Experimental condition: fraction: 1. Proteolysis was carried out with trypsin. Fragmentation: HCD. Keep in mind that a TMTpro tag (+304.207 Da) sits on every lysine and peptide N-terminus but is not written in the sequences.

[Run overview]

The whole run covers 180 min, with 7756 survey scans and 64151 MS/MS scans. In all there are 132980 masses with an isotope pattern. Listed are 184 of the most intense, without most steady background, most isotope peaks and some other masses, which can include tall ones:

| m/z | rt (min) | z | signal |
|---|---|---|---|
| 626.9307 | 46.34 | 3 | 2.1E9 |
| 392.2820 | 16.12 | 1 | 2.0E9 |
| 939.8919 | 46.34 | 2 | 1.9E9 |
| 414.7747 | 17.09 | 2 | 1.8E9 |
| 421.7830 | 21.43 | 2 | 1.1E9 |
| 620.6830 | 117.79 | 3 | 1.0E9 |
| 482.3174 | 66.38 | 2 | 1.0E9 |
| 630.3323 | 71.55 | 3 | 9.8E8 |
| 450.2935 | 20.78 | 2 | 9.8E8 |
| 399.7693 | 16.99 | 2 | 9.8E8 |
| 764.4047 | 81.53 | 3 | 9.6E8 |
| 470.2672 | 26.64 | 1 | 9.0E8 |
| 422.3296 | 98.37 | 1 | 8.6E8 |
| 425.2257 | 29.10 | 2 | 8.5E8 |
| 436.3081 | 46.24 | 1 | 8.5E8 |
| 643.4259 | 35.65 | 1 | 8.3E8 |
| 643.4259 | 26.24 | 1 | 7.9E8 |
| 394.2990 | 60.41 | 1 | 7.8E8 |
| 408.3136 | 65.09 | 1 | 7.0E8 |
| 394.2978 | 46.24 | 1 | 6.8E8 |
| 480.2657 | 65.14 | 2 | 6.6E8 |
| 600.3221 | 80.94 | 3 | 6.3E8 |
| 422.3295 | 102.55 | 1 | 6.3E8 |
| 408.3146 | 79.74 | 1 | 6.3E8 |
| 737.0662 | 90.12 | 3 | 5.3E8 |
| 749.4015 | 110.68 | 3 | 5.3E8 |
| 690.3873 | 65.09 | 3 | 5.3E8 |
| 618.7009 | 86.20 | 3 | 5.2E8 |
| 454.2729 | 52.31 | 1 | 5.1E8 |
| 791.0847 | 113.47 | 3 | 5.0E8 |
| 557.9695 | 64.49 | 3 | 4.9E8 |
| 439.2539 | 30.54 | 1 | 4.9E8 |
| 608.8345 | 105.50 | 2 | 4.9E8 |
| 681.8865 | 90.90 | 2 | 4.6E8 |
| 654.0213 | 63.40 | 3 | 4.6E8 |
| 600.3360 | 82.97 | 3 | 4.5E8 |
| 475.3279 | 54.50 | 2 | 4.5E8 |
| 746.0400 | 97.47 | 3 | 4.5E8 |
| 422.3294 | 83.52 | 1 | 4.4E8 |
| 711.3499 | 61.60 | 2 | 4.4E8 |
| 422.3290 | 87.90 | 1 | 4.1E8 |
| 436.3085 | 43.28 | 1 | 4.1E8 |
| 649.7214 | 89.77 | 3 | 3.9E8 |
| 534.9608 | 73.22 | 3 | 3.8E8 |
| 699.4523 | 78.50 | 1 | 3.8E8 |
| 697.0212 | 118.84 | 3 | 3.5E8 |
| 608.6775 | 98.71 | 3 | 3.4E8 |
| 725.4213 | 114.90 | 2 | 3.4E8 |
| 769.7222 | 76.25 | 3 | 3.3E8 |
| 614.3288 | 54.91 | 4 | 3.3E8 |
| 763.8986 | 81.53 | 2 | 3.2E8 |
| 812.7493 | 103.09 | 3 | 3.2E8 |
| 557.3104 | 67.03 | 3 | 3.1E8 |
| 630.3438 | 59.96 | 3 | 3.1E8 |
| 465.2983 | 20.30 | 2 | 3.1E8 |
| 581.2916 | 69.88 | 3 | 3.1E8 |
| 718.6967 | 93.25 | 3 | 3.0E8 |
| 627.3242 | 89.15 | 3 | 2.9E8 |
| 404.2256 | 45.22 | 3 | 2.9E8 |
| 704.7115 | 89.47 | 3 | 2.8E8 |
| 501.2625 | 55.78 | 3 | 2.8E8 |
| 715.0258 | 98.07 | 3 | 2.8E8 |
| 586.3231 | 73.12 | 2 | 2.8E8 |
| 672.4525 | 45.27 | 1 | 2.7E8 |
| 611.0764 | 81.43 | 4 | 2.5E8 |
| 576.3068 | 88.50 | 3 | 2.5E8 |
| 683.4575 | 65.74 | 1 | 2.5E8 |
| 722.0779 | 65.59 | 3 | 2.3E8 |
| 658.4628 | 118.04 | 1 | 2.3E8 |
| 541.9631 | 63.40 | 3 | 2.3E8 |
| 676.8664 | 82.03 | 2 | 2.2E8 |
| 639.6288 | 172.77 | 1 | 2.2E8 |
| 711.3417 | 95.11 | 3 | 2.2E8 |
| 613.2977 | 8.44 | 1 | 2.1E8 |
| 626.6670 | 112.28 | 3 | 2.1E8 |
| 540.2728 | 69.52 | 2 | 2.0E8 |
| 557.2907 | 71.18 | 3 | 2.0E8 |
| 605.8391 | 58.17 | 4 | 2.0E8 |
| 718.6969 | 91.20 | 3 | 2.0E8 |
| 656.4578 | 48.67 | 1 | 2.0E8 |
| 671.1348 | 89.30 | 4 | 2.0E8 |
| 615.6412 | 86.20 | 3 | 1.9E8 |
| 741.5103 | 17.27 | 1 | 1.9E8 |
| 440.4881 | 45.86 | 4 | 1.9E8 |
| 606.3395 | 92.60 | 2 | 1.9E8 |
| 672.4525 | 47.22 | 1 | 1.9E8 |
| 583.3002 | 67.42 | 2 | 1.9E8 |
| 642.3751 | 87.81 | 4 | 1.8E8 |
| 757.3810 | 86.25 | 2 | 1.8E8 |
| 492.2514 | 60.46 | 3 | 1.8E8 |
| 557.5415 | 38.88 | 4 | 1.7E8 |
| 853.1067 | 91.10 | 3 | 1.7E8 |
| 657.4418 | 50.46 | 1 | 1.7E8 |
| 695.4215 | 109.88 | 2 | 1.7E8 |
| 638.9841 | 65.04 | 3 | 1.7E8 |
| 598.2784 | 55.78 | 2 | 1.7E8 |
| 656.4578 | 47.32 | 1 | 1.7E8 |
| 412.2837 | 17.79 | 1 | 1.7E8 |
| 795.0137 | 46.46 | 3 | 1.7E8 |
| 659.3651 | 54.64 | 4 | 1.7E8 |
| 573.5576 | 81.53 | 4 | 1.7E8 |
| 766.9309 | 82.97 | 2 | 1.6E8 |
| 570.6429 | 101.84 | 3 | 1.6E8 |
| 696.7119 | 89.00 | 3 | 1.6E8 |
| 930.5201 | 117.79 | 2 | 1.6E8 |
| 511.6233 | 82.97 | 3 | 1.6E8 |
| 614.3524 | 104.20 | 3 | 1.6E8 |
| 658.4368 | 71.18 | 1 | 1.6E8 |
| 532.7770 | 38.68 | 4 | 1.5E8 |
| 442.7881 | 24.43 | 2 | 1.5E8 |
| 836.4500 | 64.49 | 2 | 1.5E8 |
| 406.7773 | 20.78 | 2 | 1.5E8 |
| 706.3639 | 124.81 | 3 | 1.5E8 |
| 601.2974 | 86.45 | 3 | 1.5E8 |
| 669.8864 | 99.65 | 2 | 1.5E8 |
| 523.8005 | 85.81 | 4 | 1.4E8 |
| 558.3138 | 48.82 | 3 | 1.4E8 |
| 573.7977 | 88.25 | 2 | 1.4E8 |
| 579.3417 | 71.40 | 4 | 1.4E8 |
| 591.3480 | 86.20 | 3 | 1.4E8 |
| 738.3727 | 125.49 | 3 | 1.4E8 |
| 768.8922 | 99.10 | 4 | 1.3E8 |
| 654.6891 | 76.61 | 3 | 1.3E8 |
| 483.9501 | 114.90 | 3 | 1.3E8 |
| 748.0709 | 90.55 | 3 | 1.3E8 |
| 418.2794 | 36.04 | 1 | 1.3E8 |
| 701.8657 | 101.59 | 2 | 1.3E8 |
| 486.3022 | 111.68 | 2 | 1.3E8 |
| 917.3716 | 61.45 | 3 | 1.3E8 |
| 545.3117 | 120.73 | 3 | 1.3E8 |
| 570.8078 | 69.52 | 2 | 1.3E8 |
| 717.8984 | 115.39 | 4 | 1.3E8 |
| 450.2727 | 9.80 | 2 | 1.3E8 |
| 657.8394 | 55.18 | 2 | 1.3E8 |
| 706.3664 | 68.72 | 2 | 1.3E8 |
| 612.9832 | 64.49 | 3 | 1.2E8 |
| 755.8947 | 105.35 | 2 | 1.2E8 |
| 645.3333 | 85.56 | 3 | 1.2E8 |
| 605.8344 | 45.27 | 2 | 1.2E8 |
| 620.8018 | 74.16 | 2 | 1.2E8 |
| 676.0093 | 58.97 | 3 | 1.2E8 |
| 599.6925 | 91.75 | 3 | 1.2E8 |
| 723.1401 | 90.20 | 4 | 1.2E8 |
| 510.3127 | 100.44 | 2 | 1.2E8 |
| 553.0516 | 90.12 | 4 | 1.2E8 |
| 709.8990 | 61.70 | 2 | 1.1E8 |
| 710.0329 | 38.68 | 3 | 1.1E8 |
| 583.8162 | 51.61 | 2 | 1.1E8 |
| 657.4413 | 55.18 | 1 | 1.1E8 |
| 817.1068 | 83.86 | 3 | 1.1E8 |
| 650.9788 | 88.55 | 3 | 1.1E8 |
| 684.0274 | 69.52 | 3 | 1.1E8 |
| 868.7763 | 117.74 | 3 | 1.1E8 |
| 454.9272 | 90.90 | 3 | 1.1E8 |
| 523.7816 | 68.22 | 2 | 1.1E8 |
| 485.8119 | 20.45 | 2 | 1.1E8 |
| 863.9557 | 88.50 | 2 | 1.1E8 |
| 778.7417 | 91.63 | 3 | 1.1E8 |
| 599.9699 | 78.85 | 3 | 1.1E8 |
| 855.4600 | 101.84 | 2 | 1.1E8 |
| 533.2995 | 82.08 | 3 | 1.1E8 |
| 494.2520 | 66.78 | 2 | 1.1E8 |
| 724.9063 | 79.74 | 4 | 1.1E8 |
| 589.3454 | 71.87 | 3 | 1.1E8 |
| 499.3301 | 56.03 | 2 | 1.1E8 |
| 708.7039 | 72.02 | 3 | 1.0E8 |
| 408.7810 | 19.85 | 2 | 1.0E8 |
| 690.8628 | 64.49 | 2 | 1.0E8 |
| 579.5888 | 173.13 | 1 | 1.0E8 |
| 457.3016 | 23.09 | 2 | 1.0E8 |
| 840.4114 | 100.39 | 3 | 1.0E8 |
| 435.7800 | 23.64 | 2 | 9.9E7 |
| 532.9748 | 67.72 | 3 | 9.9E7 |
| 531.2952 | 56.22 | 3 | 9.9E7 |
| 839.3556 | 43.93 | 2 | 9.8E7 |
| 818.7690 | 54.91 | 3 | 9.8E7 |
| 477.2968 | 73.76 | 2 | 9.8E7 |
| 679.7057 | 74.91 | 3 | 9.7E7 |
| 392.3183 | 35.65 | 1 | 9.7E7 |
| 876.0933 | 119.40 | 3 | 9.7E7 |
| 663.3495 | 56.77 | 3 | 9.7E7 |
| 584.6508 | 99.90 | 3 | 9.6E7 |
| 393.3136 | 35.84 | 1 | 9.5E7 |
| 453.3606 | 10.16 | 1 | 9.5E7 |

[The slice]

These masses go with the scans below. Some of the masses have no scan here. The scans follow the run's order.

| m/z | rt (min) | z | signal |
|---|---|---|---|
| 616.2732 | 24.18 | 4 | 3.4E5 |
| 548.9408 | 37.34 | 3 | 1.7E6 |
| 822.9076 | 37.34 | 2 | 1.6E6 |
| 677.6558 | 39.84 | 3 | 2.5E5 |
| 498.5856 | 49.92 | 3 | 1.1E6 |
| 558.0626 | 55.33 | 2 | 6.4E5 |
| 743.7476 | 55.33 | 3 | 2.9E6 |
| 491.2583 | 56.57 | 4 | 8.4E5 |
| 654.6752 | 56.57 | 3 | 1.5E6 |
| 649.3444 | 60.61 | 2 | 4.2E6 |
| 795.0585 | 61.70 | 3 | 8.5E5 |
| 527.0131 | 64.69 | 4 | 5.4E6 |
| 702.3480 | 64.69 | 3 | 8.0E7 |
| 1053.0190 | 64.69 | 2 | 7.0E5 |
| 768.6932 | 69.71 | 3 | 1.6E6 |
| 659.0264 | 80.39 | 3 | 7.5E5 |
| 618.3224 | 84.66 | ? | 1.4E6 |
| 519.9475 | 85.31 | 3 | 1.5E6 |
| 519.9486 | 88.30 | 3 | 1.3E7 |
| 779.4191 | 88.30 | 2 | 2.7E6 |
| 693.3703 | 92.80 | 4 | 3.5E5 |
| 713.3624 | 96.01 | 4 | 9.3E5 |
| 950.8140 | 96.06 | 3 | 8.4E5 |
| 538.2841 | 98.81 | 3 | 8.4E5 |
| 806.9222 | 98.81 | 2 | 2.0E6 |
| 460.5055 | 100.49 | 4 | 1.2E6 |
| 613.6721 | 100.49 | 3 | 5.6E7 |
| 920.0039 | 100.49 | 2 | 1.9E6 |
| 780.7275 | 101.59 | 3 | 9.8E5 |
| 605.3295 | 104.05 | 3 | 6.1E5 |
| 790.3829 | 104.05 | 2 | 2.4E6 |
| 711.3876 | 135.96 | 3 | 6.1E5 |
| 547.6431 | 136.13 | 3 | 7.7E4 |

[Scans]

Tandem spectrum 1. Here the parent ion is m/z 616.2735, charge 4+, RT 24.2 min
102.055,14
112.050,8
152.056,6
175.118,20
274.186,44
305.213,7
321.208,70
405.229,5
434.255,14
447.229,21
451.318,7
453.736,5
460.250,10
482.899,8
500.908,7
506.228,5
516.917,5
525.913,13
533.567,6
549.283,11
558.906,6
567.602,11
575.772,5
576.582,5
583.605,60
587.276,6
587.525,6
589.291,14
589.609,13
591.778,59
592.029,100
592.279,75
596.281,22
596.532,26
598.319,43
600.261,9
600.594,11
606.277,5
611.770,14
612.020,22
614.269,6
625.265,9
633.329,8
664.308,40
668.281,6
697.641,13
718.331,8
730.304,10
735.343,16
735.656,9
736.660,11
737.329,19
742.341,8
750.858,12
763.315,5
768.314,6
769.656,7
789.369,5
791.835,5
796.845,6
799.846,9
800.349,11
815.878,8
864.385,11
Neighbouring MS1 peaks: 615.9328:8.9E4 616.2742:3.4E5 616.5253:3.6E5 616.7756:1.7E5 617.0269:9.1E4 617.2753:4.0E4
Shortlist:
- EDDAES[Phospho]GGRRSEAEEGEVR (possible, 50%)
- EDDAESGGRRS[Phospho]EAEEGEVR (possible, 45%)
Same sequence; the site is what is uncertain.
Interpreted peaks (best match): 175.118 is y1 +R, 274.186 is y2 +V, 460.250 is y4 +GE, 589.291 is y5 +E, 718.331 is y6 +E, 789.369 is y7 +A, 799.846 is y14(2+), 533.567 is y14(3+), 576.582 is y15(3+) +E, 600.261 is y16(3+) +A, 434.255 is b1 +E, 549.283 is b2 +D, 664.308 is b3 +D, 735.343 is b4 +A, 864.385 is b5 +E, 625.265 is b14(3+), 668.281 is b15(3+) +E, 730.304 is b17(3+) +GE, 763.315 is b18(3+) +V, 750.858 is y14-98(2+), 591.778 is precursor-98(4+), 611.770 is precursor-18(4+), 612.020 is precursor-17(4+), 102.055 is imm. E, 305.213 is intact tag, 592.029 is precursor-98(4+) M+1, 592.279 is precursor-98(4+) M+2, 600.594 is y16(3+) M+1, 800.349 is y14(2+) M+1

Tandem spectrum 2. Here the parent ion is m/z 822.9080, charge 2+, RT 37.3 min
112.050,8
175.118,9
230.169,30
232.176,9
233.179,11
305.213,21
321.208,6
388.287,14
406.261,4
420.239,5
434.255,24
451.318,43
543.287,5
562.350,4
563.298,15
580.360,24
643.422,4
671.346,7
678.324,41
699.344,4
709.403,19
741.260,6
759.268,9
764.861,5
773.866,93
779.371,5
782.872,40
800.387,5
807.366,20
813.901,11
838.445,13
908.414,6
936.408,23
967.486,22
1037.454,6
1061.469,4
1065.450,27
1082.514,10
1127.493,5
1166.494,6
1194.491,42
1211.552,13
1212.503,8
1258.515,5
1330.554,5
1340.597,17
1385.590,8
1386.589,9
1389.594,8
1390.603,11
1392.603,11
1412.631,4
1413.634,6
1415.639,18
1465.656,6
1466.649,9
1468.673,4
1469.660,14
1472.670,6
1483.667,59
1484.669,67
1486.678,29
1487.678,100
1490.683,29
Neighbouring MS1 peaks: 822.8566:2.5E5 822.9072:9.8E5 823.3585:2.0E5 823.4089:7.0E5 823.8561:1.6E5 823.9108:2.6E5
Shortlist:
- EEDEEEEK (probable, 90%)
Interpreted peaks: 451.318 is y1 +K, 580.360 is y2 +E, 709.403 is y3 +E, 838.445 is y4 +E, 967.486 is y5 +E, 1082.514 is y6 +D, 1211.552 is y7 +E, 434.255 is b1 +E, 563.298 is b2 +E, 678.324 is b3 +D, 807.366 is b4 +E, 936.408 is b5 +E, 1065.450 is b6 +E, 1194.491 is b7 +E, 562.350 is y2-18, 406.261 is a1, 779.371 is a4, 908.414 is a5, 1037.454 is a6, 1166.494 is a7, 813.901 is precursor-18(2+), 305.213 is intact tag

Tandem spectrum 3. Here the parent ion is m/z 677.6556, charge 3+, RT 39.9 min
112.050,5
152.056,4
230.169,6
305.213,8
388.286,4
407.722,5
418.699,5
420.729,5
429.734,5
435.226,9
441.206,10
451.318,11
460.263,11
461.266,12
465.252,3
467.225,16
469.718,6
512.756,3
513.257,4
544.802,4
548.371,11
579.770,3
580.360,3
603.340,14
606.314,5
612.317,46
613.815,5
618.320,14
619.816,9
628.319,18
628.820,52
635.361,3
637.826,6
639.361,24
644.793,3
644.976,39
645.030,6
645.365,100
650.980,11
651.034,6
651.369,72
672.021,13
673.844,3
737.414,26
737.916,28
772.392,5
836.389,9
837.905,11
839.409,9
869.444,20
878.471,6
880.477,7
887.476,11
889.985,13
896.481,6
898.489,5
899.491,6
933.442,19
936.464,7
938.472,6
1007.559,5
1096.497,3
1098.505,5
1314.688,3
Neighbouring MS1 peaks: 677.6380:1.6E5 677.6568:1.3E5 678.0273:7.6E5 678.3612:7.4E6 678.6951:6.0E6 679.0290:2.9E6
Shortlist:
- NTT[Phospho]PTGAAPPAGM[Oxidation]TSTR (possible, 40%)
- NT[Phospho]TPTGAAPPAGM[Oxidation]TSTR (unlikely, 10%)
- something else (possible, 50%)
Same sequence; the site is what is uncertain.
Interpreted peaks (best match): 836.389 is y8, 418.699 is y8(2+), 933.442 is y9 +P, 467.225 is y9(2+), 1098.505 is b8, 772.392 is y8-64, 869.444 is y9-64, 435.226 is y9-64(2+), 603.340 is b3-98, 305.213 is intact tag

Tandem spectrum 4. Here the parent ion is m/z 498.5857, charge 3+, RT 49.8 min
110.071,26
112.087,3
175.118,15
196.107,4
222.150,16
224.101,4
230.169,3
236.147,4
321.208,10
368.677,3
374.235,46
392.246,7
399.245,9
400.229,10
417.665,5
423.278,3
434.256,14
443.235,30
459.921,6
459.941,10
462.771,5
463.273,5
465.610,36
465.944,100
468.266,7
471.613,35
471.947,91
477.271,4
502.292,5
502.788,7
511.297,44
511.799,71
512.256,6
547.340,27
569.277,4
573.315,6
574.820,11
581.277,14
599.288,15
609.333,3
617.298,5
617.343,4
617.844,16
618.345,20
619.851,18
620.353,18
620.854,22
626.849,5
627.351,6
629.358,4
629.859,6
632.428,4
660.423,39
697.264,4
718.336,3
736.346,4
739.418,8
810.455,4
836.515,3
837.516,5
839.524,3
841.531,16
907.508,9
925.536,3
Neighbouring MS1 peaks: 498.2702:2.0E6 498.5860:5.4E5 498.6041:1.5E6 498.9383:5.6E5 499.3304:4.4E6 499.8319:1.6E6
Shortlist:
- ELLHSS[Phospho]PGNR (probable, 85%)
- ELLHS[Phospho]SPGNR (unlikely, 10%)
Same sequence; the site is what is uncertain.
Interpreted peaks (best match): 175.118 is y1 +R, 443.235 is y4 +PGN, 697.264 is y6 +SS[Phospho], 417.665 is y7(2+) +H, 434.256 is b1 +E, 547.340 is b2 +L, 660.423 is b3 +L, 399.245 is b4(2+) +H, 512.256 is y5-98, 599.288 is y6-98, 736.346 is y7-98, 368.677 is y7-98(2+), 477.271 is b6-98(2+), 632.428 is a3, 110.071 is imm. H, 112.087 is imm. R-17

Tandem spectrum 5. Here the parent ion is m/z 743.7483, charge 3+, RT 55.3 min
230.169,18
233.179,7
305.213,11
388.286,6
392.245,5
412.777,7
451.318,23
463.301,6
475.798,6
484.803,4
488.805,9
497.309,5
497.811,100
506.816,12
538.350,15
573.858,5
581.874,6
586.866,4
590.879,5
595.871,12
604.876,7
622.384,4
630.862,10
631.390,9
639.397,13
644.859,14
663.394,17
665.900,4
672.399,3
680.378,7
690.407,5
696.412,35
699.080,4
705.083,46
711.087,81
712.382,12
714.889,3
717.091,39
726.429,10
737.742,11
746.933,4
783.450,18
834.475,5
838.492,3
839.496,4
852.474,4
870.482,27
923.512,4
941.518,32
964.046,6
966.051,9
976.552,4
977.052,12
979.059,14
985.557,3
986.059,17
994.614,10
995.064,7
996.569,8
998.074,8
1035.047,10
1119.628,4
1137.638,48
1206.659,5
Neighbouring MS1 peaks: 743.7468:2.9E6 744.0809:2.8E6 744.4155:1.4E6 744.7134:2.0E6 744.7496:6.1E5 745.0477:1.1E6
Shortlist:
- SKTS[Phospho]PVASGSTSK (confident, 99%)
Interpreted peaks: 451.318 is y1 +K, 538.350 is y2 +S, 639.397 is y3 +T, 726.429 is y4 +S, 783.450 is y5 +G, 870.482 is y6 +S, 941.518 is y7 +A, 1137.638 is y9 +PV, 392.245 is b1 +S, 412.777 is b2(2+) +K, 463.301 is b3(2+) +T, 644.859 is b6(2+) +S[Phospho]PV, 680.378 is b7(2+) +A, 852.474 is y6-18, 923.512 is y7-18, 1119.628 is y9-18, 1206.659 is y10-98, 994.614 is b4-98, 497.811 is b4-98(2+), 595.871 is b6-98(2+), 631.390 is b7-98(2+), 714.889 is b8-18(2+), 746.933 is b10-98(2+), 711.087 is precursor-98(3+), 737.742 is precursor-18(3+), 305.213 is intact tag

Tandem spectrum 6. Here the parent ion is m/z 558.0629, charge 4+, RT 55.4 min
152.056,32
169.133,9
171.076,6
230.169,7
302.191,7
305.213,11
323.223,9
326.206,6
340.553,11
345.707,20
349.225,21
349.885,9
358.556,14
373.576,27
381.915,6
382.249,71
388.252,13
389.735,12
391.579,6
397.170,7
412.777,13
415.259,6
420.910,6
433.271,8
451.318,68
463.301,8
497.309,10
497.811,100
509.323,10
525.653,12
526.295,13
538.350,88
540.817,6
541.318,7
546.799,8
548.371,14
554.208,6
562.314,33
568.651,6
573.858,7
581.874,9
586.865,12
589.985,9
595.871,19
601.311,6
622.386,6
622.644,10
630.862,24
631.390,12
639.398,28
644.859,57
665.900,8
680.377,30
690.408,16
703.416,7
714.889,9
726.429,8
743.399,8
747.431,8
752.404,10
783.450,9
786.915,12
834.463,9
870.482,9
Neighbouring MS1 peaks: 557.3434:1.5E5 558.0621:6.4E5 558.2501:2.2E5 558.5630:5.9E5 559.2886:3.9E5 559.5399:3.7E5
Same neutral mass as scan 5, in a different charge state and at about the same time. Recurring here: that scan's b6(2+), b7(2+), y1, y2, y3, y4, y5 and y6.
Shortlist:
- SKTS[Phospho]PVASGSTSK (probable, 95%)
Interpreted peaks: 451.318 is y1 +K, 538.350 is y2 +S, 639.398 is y3 +T, 726.429 is y4 +S, 783.450 is y5 +G, 870.482 is y6 +S, 412.777 is b2(2+) +SK, 463.301 is b3(2+) +T, 546.799 is b4(2+) +S[Phospho], 644.859 is b6(2+) +PV, 680.377 is b7(2+) +A, 752.404 is b9(2+) +SG, 497.811 is b4-98(2+), 595.871 is b6-98(2+), 631.390 is b7-98(2+), 714.889 is b8-18(2+), 703.416 is b9-98(2+), 743.399 is b9-18(2+), 786.915 is b10-18(2+), 305.213 is intact tag

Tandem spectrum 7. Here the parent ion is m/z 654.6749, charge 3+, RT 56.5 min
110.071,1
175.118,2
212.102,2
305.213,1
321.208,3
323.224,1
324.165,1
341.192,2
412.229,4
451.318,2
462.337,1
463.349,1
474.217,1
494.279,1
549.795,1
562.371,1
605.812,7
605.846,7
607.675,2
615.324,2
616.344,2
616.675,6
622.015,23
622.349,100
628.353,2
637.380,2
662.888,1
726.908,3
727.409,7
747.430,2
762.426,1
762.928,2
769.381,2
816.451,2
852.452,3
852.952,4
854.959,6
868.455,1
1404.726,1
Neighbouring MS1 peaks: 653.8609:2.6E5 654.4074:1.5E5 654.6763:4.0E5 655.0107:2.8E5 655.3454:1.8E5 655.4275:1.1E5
Shortlist:
- RPVVTTHDLEAPS[Phospho]R (probable, 85%)
- something else (unlikely, 15%)
Interpreted peaks: 175.118 is y1 +R, 605.846 is b8(2+), 726.908 is b10(2+) +LE, 762.426 is b11(2+) +A, 341.192 is y3-98, 412.229 is y4-98, 769.381 is y7-98, 622.015 is precursor-98(3+), 110.071 is imm. H, 305.213 is intact tag

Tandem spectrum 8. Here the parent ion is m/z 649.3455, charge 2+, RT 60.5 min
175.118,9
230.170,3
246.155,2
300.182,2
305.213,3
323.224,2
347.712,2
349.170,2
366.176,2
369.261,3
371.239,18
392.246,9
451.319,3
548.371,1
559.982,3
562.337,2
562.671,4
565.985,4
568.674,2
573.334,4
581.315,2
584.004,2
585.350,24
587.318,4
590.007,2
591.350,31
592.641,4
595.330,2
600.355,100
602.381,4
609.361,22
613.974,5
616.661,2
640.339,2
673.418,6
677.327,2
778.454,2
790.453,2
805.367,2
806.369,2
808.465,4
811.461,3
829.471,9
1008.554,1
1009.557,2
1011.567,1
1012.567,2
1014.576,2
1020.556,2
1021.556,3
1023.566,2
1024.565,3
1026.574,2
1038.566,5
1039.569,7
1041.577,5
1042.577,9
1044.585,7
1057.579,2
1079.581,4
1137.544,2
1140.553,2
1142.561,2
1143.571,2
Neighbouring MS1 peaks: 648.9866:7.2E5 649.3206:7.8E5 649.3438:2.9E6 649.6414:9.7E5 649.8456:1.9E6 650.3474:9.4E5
Shortlist:
- SPLASS[Phospho]PVR (probable, 90%)
- SPLAS[Phospho]SPVR (unlikely, 10%)
Same sequence; the site is what is uncertain.
Interpreted peaks (best match): 175.118 is y1 +R, 371.239 is y3 +PV, 392.246 is b1 +S, 602.381 is b3 +PL, 673.418 is b4 +A, 808.465 is y8-98, 829.471 is b6-98, 600.355 is precursor-98(2+), 640.339 is precursor-18(2+), 305.213 is intact tag

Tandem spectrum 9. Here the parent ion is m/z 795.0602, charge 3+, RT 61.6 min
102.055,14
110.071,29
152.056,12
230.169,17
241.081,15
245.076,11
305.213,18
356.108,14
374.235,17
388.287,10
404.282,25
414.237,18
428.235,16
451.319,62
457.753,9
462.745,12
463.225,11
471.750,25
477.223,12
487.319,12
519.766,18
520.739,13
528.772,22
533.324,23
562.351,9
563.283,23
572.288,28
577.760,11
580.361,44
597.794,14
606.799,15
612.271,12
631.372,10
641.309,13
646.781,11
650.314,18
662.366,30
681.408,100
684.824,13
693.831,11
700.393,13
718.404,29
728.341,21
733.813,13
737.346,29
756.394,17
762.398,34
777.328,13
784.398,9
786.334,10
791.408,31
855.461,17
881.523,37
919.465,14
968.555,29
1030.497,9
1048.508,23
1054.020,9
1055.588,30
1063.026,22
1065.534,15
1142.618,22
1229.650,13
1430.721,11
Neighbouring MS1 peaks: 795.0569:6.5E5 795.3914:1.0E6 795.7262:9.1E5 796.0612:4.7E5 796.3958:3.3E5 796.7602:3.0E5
Shortlist:
- S[Phospho]LGSSHSNSSSSSLTEK (probable, 95%)
Interpreted peaks: 451.319 is y1 +K, 580.361 is y2 +E, 681.408 is y3 +T, 881.523 is y5 +SL, 968.555 is y6 +S, 1055.588 is y7 +S, 1142.618 is y8 +S, 1229.650 is y9 +S, 1430.721 is y11 +SN, 784.398 is y12(2+) +H, 477.223 is b6(2+), 520.739 is b7(2+) +S, 577.760 is b8(2+) +N, 562.351 is y2-18, 487.319 is b2-98, 631.372 is b4-98, 718.404 is b5-98, 855.461 is b6-98, 428.235 is b6-98(2+), 471.750 is b7-98(2+), 528.772 is b8-98(2+), 572.288 is b9-98(2+), 612.271 is b9-18(2+), 786.334 is b13-18(2+), 762.398 is precursor-98(3+), 102.055 is imm. E, 110.071 is imm. H, 305.213 is intact tag

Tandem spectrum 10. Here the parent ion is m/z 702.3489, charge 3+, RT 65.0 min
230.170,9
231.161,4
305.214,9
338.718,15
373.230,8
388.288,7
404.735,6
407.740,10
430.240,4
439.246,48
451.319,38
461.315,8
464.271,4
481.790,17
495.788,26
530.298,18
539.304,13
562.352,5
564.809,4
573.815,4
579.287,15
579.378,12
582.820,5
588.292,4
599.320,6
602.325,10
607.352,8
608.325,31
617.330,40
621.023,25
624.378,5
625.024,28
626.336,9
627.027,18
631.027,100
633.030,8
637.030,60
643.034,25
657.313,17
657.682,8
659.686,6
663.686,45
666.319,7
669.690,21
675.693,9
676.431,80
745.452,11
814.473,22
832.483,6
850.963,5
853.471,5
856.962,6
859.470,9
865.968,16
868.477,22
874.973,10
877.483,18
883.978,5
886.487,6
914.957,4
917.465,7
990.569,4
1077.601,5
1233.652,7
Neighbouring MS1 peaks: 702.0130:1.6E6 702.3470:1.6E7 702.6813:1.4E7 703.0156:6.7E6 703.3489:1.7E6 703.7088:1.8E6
Shortlist:
- RYPSS[Phospho]ISSS[Phospho]PQK (probable, 95%)
Interpreted peaks: 451.319 is y1 +K, 579.378 is y2 +Q, 676.431 is y3 +P, 338.718 is y3(2+), 461.315 is b1 +R, 231.161 is b1(2+), 624.378 is b2 +Y, 404.735 is b4(2+) +PS, 588.292 is b7(2+) +S[Phospho]IS, 562.352 is y2-17, 745.452 is y4-98, 373.230 is y4-98(2+), 832.483 is y5-98, 607.352 is b2-17, 877.483 is b5-98, 439.246 is b5-98(2+), 990.569 is b6-98, 495.788 is b6-98(2+), 1077.601 is b7-98, 539.304 is b7-98(2+), 579.287 is b7-18(2+), 582.820 is b8-98(2+), 666.319 is b9-98(2+), 669.690 is precursor-98(3+), 305.214 is intact tag

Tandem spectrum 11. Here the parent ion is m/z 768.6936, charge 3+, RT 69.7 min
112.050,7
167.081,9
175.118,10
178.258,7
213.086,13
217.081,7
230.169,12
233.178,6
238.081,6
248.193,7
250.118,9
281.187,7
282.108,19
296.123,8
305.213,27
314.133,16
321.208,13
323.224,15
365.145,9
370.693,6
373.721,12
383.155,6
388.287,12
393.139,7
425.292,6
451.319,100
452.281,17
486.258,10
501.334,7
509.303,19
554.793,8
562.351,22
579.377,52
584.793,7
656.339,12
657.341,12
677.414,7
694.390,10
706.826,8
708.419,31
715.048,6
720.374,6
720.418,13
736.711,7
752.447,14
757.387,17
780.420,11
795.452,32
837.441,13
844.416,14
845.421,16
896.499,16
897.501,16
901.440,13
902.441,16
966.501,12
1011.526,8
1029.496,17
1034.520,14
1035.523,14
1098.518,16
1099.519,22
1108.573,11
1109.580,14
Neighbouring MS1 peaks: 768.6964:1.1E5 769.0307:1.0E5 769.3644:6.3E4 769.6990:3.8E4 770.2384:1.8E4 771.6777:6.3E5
Shortlist:
- FGM[Oxidation]TSGQS[Phospho]PDTSEQK (confident, 99%)
Interpreted peaks: 451.319 is y1 +K, 579.377 is y2 +Q, 708.419 is y3 +E, 795.452 is y4 +S, 896.499 is y5 +T, 1011.526 is y6 +D, 1108.573 is y7 +P, 554.793 is y7(2+), 452.281 is b1 +F, 509.303 is b2 +G, 656.339 is b3 +M[Oxidation], 757.387 is b4 +T, 844.416 is b5 +S, 901.440 is b6 +G, 1029.496 is b7 +Q, 562.351 is y2-17, 780.420 is b5-64, 837.441 is b6-64, 1098.518 is b8-98, 213.086 is internal-PD, 217.081 is internal-DT, 296.123 is internal-PDT-18, 314.133 is internal-PDT, 305.213 is intact tag, 897.501 is y5 M+1, 1109.580 is y7 M+1

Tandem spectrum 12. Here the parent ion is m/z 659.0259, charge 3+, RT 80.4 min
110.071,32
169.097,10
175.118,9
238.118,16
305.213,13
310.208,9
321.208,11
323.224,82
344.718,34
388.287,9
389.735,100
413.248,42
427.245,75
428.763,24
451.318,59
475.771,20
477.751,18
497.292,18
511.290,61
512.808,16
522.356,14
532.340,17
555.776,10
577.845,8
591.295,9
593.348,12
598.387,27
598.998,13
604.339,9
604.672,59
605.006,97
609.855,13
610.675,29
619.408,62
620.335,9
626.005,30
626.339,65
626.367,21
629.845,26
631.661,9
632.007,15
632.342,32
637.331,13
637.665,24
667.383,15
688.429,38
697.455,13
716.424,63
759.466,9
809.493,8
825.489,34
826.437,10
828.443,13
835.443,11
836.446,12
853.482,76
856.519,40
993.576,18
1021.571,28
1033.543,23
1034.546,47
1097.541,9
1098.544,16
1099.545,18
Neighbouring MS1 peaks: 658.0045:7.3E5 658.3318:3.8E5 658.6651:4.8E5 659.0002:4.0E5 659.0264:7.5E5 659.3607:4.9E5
Shortlist:
- VGQVPRT[Phospho]WSEK (unlikely, 30%)
- something else (likely, 70%)
Interpreted peaks: 451.318 is y1 +K, 667.383 is y3 +SE, 853.482 is y4 +W, 427.245 is y4(2+), 688.429 is b4, 836.446 is y4-17, 512.808 is b7-98(2+), 626.367 is precursor-98(3+), 305.213 is intact tag

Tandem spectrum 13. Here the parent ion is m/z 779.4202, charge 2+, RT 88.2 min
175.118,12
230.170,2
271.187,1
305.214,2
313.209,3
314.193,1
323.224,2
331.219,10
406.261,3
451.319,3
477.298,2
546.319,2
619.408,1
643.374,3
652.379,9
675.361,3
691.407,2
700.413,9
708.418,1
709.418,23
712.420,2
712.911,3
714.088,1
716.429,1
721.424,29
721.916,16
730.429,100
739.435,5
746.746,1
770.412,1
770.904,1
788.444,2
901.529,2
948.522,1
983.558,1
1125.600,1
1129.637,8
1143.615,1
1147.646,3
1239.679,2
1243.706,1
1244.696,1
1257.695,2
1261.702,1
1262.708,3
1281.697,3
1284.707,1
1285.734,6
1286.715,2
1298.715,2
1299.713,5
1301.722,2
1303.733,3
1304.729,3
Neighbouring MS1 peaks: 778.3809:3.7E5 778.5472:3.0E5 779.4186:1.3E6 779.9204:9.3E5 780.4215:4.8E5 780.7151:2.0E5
Shortlist:
- TAS[Phospho]ELLLDRR (probable, 95%)
Interpreted peaks: 175.118 is y1 +R, 331.219 is y2 +R, 406.261 is b1 +T, 477.298 is b2 +A, 313.209 is y2-18, 314.193 is y2-17, 983.558 is y8-98, 546.319 is b3-98, 675.361 is b4-98, 788.444 is b5-98, 901.529 is b6-98, 1129.637 is b8-98, 1285.734 is b9-98, 643.374 is b9-98(2+), 730.429 is precursor-98(2+), 770.412 is precursor-18(2+), 770.904 is precursor-17(2+), 305.214 is intact tag

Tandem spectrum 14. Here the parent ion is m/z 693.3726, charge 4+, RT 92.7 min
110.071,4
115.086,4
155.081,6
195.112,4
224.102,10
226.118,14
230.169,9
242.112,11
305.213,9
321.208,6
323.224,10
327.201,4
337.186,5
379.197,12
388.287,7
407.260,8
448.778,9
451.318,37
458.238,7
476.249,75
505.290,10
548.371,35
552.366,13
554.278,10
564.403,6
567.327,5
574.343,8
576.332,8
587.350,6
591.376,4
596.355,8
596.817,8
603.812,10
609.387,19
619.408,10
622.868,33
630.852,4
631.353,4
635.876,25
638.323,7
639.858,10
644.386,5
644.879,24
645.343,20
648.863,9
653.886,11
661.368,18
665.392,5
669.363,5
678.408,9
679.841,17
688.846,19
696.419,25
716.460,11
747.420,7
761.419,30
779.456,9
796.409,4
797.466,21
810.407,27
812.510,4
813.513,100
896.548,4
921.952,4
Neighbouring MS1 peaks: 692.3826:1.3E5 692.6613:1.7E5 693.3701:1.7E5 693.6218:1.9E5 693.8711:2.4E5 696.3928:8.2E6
Shortlist:
- RPLS[Phospho]GPDVSTPQPGSLTSGTK (likely, 80%)
- something else (unlikely, 20%)
Interpreted peaks: 451.318 is y1 +K, 552.366 is y2 +T, 609.387 is y3 +G, 696.419 is y4 +S, 797.466 is y5 +T, 576.332 is y9(2+), 554.278 is b7(2+), 603.812 is b8(2+) +V, 810.407 is b12(2+), 591.376 is y3-18, 678.408 is y4-18, 779.456 is y5-18, 567.327 is y9-18(2+), 631.353 is y10-18(2+), 505.290 is b7-98(2+), 638.323 is b9-18(2+), 648.863 is b10-98(2+), 688.846 is b10-18(2+), 761.419 is b12-98(2+), 921.952 is b15-18(2+), 224.102 is internal-PGS-18, 242.112 is internal-PGS, 305.213 is intact tag

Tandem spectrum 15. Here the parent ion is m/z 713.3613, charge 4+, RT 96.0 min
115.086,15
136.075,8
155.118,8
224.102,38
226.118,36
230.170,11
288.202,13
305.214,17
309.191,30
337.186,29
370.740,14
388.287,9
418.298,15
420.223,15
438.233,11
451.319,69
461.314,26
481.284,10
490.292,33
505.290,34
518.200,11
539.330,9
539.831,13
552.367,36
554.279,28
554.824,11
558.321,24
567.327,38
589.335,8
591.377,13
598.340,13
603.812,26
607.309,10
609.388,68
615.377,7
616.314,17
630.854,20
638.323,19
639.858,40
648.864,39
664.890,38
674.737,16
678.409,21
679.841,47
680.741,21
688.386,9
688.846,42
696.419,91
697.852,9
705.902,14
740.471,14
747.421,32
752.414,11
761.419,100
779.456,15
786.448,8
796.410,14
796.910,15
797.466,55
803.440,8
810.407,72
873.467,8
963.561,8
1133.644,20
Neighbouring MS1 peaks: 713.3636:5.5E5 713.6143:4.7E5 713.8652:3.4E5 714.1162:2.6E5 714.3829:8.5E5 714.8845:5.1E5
Shortlist:
- RPLS[Phospho]GPDVSTPQPGS[Phospho]LTSGTK (probable, 95%)
Interpreted peaks: 451.319 is y1 +K, 552.367 is y2 +T, 609.388 is y3 +G, 696.419 is y4 +S, 797.466 is y5 +T, 616.314 is y9(2+), 461.314 is b1 +R, 554.279 is b7(2+), 603.812 is b8(2+) +V, 697.852 is b10(2+) +ST, 810.407 is b12(2+) +PQ, 591.377 is y3-18, 678.409 is y4-18, 779.456 is y5-18, 490.292 is y7-98(2+), 1133.644 is y9-98, 567.327 is y9-98(2+), 607.309 is y9-18(2+), 740.471 is b4-98, 370.740 is b4-98(2+), 505.290 is b7-98(2+), 554.824 is b8-98(2+), 598.340 is b9-98(2+), 638.323 is b9-18(2+), 648.864 is b10-98(2+), 688.846 is b10-18(2+), 761.419 is b12-98(2+), 226.118 is internal-PQ, 305.214 is intact tag

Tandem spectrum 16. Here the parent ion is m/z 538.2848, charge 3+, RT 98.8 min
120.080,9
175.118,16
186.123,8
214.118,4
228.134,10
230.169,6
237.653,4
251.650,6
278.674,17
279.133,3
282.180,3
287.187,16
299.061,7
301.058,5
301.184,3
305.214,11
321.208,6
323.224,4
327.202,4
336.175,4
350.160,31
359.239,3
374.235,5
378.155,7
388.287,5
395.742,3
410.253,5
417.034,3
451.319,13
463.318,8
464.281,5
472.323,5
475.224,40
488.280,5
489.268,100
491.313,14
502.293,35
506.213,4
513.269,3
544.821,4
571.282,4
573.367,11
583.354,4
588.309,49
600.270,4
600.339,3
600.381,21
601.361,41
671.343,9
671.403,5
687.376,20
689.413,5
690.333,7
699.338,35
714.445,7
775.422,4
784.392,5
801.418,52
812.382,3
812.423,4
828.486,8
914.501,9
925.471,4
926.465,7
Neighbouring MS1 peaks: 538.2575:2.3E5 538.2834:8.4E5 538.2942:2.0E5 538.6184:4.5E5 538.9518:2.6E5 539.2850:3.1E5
Shortlist:
- S[Phospho]QVINVIGNER (confident, 99%)
Interpreted peaks: 175.118 is y1 +R, 475.224 is y4 +GNE, 588.309 is y5 +I, 687.376 is y6 +V, 801.418 is y7 +N, 914.501 is y8 +I, 600.270 is b2 +S[Phospho]Q, 699.338 is b3 +V, 812.423 is b4 +I, 926.465 is b5 +N, 571.282 is y5-17, 784.392 is y7-17, 502.293 is b2-98, 601.361 is b3-98, 714.445 is b4-98, 828.486 is b5-98, 671.343 is a3, 186.123 is internal-NV-28, 214.118 is internal-NV, 228.134 is internal-QV, 327.202 is internal-VIN, 305.214 is intact tag

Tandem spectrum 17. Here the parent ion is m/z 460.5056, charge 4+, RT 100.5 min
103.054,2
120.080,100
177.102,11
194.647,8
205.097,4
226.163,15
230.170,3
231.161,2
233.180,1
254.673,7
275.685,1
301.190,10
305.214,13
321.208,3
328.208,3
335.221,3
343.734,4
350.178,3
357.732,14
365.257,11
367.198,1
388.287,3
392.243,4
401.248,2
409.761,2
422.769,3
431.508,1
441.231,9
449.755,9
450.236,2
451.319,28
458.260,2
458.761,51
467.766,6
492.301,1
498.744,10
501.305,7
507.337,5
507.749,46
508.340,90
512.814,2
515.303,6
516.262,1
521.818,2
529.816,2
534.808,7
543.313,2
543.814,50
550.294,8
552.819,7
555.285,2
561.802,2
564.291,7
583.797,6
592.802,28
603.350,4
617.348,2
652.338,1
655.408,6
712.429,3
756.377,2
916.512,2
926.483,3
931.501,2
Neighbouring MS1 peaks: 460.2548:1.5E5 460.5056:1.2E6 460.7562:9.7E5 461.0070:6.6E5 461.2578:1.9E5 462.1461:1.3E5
Shortlist:
- RAS[Phospho]LSDIGFGK (confident, 98%)
Interpreted peaks: 451.319 is y1 +K, 226.163 is y1(2+), 508.340 is y2 +G, 254.673 is y2(2+), 655.408 is y3 +F, 328.208 is y3(2+), 712.429 is y4 +G, 231.161 is b1(2+) +R, 350.178 is b3(2+) +AS[Phospho], 450.236 is b5(2+) +LS, 507.749 is b6(2+) +D, 564.291 is b7(2+) +I, 592.802 is b8(2+) +G, 301.190 is b3-98(2+), 357.732 is b4-98(2+), 401.248 is b5-98(2+), 441.231 is b5-18(2+), 916.512 is b6-98, 458.761 is b6-98(2+), 498.744 is b6-18(2+), 515.303 is b7-98(2+), 555.285 is b7-18(2+), 543.814 is b8-98(2+), 583.797 is b8-18(2+), 617.348 is b9-98(2+), 177.102 is internal-GF-28, 205.097 is internal-GF, 120.080 is imm. F, 305.214 is intact tag

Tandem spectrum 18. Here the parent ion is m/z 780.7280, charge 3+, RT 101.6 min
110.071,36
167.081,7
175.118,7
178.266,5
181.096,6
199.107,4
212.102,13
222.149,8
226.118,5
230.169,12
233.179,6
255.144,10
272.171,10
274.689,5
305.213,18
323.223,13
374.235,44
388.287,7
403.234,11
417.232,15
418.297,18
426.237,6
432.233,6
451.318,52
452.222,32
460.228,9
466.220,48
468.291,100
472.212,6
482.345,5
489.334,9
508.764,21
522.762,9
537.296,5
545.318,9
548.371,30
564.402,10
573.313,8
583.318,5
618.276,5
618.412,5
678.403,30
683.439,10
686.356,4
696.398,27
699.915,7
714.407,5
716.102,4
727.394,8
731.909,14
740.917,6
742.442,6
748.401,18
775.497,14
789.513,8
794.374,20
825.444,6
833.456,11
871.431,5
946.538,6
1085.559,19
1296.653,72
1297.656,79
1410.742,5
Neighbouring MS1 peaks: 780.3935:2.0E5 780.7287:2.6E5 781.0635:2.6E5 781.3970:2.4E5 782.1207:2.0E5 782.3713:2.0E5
Shortlist:
- S[Phospho]PPQHIPNPYLEDPVPR (confident, 99%)
Interpreted peaks: 175.118 is y1 +R, 272.171 is y2 +P, 468.291 is y4 +PV, 583.318 is y5 +D, 825.444 is y7 +LE, 1085.559 is y9 +PY, 1296.653 is y11 +PN, 472.212 is b1 +S[Phospho], 794.374 is b4 +PPQ, 466.220 is b5(2+) +H, 522.762 is b6(2+) +I, 255.144 is y2-17, 696.398 is b4-98, 833.456 is b5-98, 417.232 is b5-98(2+), 946.538 is b6-98, 460.228 is internal-PPQH, 573.313 is internal-PPQHI, 618.276 is internal-PYLED, 110.071 is imm. H, 305.213 is intact tag, 1297.656 is y11 M+1

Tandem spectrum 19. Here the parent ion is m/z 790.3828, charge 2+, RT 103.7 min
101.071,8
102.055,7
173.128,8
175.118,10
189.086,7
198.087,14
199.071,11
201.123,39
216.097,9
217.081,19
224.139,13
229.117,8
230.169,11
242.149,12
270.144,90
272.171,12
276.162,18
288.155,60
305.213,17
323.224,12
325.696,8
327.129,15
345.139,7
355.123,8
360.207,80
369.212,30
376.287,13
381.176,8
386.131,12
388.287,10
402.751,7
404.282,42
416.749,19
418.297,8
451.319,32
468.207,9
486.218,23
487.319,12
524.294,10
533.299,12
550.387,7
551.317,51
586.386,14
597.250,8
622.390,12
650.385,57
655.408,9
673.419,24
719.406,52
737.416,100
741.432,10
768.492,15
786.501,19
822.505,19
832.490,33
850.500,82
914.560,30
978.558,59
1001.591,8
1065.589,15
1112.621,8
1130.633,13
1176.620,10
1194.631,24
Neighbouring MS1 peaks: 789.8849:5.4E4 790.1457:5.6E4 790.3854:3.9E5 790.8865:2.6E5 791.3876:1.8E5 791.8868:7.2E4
Shortlist:
- VM[Oxidation]VSIQSESS[Phospho]L (probable, 90%)
- VM[Oxidation]VSIQSES[Phospho]SL (unlikely, 10%)
Same sequence; the site is what is uncertain.
Interpreted peaks (best match): 386.131 is y3 +SS[Phospho]L, 404.282 is b1 +V, 551.317 is b2 +M[Oxidation], 650.385 is b3 +V, 737.416 is b4 +S, 850.500 is b5 +I, 978.558 is b6 +Q, 1065.589 is b7 +S, 1194.631 is b8 +E, 201.123 is y2-98, 288.155 is y3-98, 487.319 is b2-64, 586.386 is b3-64, 673.419 is b4-64, 719.406 is b4-18, 786.501 is b5-64, 832.490 is b5-18, 914.560 is b6-64, 1001.591 is b7-64, 1130.633 is b8-64, 1176.620 is b8-18, 376.287 is a1, 622.390 is a3, 822.505 is a5, 189.086 is internal-SE-28, 198.087 is internal-QS-18, 199.071 is internal-SE-18, 216.097 is internal-QS, 217.081 is internal-SE, 242.149 is internal-IQ, 327.129 is internal-QSE-18, 345.139 is internal-QSE, 101.071 is imm. Q, 102.055 is imm. E, 305.213 is intact tag

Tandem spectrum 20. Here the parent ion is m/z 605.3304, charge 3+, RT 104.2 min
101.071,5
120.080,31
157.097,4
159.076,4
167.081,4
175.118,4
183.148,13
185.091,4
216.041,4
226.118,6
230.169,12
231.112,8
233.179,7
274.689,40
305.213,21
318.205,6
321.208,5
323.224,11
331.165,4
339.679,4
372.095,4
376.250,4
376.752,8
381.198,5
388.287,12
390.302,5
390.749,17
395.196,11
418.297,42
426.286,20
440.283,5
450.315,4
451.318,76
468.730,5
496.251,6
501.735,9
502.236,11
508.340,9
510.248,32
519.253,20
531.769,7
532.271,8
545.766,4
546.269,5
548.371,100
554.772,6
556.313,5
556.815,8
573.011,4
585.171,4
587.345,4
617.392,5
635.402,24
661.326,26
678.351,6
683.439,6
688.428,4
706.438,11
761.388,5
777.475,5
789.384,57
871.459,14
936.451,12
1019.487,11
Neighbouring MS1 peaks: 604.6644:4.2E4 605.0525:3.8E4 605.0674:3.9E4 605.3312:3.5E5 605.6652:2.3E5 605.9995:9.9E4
Shortlist:
- IY[Phospho]QFTAASPK (confident, 99%)
Interpreted peaks: 451.318 is y1 +K, 548.371 is y2 +P, 274.689 is y2(2+), 635.402 is y3 +S, 318.205 is y3(2+), 706.438 is y4 +A, 777.475 is y5 +A, 418.297 is b1 +I, 661.326 is b2 +Y[Phospho], 789.384 is b3 +Q, 936.451 is b4 +F, 617.392 is y3-18, 688.428 is y4-18, 1019.487 is b5-18, 390.302 is a1, 761.388 is a3, 157.097 is internal-SP-28, 159.076 is internal-AS, 167.081 is internal-SP-18, 185.091 is internal-SP, 372.095 is internal-Y[Phospho]Q, 101.071 is imm. Q, 120.080 is imm. F, 216.041 is imm. Y(ph), 305.213 is intact tag

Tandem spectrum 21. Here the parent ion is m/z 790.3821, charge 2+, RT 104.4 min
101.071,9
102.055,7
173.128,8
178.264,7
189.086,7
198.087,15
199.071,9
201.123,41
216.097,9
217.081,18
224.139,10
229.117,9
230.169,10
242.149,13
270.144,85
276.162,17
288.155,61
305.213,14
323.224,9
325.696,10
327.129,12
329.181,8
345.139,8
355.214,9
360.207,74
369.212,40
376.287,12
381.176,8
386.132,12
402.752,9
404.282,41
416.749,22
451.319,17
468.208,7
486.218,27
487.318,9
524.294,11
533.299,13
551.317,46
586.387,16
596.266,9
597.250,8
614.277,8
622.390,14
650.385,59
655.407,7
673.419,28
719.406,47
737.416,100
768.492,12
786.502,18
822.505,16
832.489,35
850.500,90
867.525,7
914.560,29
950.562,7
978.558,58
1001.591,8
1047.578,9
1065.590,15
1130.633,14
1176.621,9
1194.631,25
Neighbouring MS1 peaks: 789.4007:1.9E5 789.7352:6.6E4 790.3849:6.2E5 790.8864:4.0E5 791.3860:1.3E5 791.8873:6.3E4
The same precursor as scan 19. Shared peaks include that scan's b2, b3, b4, b5, b6, b7, b8 and y3.
Shortlist:
- VM[Oxidation]VSIQSESS[Phospho]L (probable, 85%)
- VM[Oxidation]VSIQSES[Phospho]SL (unlikely, 10%)
Same sequence; the site is what is uncertain.
Interpreted peaks (best match): 386.132 is y3 +SS[Phospho]L, 404.282 is b1 +V, 551.317 is b2 +M[Oxidation], 650.385 is b3 +V, 737.416 is b4 +S, 850.500 is b5 +I, 978.558 is b6 +Q, 1065.590 is b7 +S, 1194.631 is b8 +E, 201.123 is y2-98, 288.155 is y3-98, 487.318 is b2-64, 586.387 is b3-64, 673.419 is b4-64, 719.406 is b4-18, 786.502 is b5-64, 832.489 is b5-18, 914.560 is b6-64, 1001.591 is b7-64, 1047.578 is b7-18, 1130.633 is b8-64, 1176.621 is b8-18, 376.287 is a1, 622.390 is a3, 822.505 is a5, 950.562 is a6, 189.086 is internal-SE-28, 198.087 is internal-QS-18, 199.071 is internal-SE-18, 216.097 is internal-QS, 217.081 is internal-SE, 242.149 is internal-IQ, 327.129 is internal-QSE-18, 329.181 is internal-SIQ, 345.139 is internal-QSE, 101.071 is imm. Q, 102.055 is imm. E, 305.213 is intact tag

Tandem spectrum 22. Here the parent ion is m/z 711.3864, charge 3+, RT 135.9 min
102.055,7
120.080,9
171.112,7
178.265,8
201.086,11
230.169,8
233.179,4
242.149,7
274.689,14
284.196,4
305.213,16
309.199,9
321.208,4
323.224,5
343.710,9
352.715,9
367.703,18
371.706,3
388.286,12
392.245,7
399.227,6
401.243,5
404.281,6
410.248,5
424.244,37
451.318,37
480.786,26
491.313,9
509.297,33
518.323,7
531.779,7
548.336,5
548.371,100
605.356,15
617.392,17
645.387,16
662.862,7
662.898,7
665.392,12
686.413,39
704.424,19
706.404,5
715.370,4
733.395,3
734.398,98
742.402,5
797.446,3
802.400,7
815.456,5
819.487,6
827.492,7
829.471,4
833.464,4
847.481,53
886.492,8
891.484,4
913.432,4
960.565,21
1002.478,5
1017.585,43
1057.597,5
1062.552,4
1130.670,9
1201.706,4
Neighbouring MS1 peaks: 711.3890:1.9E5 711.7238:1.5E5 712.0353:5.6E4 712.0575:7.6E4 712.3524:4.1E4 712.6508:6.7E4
Shortlist:
- SVNEILGLAESS[Phospho]PK (confident, 99%)
Interpreted peaks: 451.318 is y1 +K, 548.371 is y2 +P, 274.689 is y2(2+), 715.370 is y3 +S[Phospho], 802.400 is y4 +S, 1002.478 is y6 +AE, 392.245 is b1 +S, 491.313 is b2 +V, 605.356 is b3 +N, 734.398 is b4 +E, 847.481 is b5 +I, 960.565 is b6 +L, 1017.585 is b7 +G, 1130.670 is b8 +L, 1201.706 is b9 +A, 617.392 is y3-98, 309.199 is y3-98(2+), 704.424 is y4-98, 352.715 is y4-98(2+), 833.464 is y5-98, 913.432 is y5-18, 509.297 is y7-98(2+), 829.471 is b5-18, 706.404 is a4, 819.487 is a5, 171.112 is internal-LG, 201.086 is internal-AE, 242.149 is internal-GLA, 284.196 is internal-ILG, 102.055 is imm. E, 305.213 is intact tag

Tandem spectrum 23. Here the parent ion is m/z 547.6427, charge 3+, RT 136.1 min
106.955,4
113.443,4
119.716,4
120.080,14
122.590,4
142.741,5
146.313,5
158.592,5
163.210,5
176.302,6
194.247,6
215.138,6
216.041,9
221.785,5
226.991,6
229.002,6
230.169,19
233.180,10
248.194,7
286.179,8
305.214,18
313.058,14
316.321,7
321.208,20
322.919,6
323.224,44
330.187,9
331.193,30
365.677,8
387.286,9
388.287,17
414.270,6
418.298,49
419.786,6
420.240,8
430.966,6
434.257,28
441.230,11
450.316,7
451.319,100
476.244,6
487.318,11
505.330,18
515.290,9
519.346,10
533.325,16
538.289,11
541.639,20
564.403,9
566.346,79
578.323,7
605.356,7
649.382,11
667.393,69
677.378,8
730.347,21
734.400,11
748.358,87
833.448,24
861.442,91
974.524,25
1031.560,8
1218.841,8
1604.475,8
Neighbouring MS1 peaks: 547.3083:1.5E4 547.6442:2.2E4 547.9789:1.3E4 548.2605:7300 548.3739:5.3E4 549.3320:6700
Shortlist:
- ISY[Phospho]LLTDK (confident, 98%)
Interpreted peaks: 451.319 is y1 +K, 566.346 is y2 +D, 667.393 is y3 +T, 418.298 is b1 +I, 505.330 is b2 +S, 748.358 is b3 +Y[Phospho], 861.442 is b4 +L, 974.524 is b5 +L, 649.382 is y3-18, 487.318 is b2-18, 730.347 is b3-18, 833.448 is a4, 541.639 is precursor-18(3+), 215.138 is internal-LT, 216.041 is imm. Y(ph), 305.214 is intact tag

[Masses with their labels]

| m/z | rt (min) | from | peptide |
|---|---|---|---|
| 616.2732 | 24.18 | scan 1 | EDDAES[Phospho]GGRRSEAEEGEVR (site uncertain) |
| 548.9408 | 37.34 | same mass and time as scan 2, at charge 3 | EEDEEEEK |
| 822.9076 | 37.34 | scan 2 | EEDEEEEK |
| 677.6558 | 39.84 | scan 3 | NTT[Phospho]PTGAAPPAGM[Oxidation]TSTR (only a guess) |
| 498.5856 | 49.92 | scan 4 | ELLHSS[Phospho]PGNR (site uncertain) |
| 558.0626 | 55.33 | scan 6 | SKTS[Phospho]PVASGSTSK |
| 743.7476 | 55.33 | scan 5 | SKTS[Phospho]PVASGSTSK |
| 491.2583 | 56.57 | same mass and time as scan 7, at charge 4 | RPVVTTHDLEAPS[Phospho]R |
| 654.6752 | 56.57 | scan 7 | RPVVTTHDLEAPS[Phospho]R |
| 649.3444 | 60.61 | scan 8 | SPLASS[Phospho]PVR (site uncertain) |
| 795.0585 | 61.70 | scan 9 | S[Phospho]LGSSHSNSSSSSLTEK |
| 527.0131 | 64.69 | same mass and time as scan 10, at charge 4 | RYPSS[Phospho]ISSS[Phospho]PQK |
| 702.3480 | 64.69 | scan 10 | RYPSS[Phospho]ISSS[Phospho]PQK |
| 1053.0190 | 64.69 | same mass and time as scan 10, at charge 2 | RYPSS[Phospho]ISSS[Phospho]PQK |
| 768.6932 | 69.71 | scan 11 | FGM[Oxidation]TSGQS[Phospho]PDTSEQK |
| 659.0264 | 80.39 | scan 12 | VGQVPRT[Phospho]WSEK (only a guess) |
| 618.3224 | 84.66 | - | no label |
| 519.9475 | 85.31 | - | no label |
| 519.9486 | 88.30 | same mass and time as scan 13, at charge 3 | TAS[Phospho]ELLLDRR |
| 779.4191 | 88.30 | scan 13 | TAS[Phospho]ELLLDRR |
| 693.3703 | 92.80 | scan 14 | RPLS[Phospho]GPDVSTPQPGSLTSGTK (uncertain) |
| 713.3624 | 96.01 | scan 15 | RPLS[Phospho]GPDVSTPQPGS[Phospho]LTSGTK |
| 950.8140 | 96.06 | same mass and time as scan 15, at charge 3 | RPLS[Phospho]GPDVSTPQPGS[Phospho]LTSGTK |
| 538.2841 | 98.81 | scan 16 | S[Phospho]QVINVIGNER |
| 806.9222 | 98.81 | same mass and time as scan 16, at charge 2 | S[Phospho]QVINVIGNER |
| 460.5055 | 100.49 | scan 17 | RAS[Phospho]LSDIGFGK |
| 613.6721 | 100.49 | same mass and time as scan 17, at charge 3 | RAS[Phospho]LSDIGFGK |
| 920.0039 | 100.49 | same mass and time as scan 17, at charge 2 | RAS[Phospho]LSDIGFGK |
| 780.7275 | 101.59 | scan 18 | S[Phospho]PPQHIPNPYLEDPVPR |
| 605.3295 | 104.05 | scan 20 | IY[Phospho]QFTAASPK |
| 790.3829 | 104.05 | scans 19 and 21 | VM[Oxidation]VSIQSESS[Phospho]L (site uncertain) |
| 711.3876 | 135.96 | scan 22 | SVNEILGLAESS[Phospho]PK |
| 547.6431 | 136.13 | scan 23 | ISY[Phospho]LLTDK |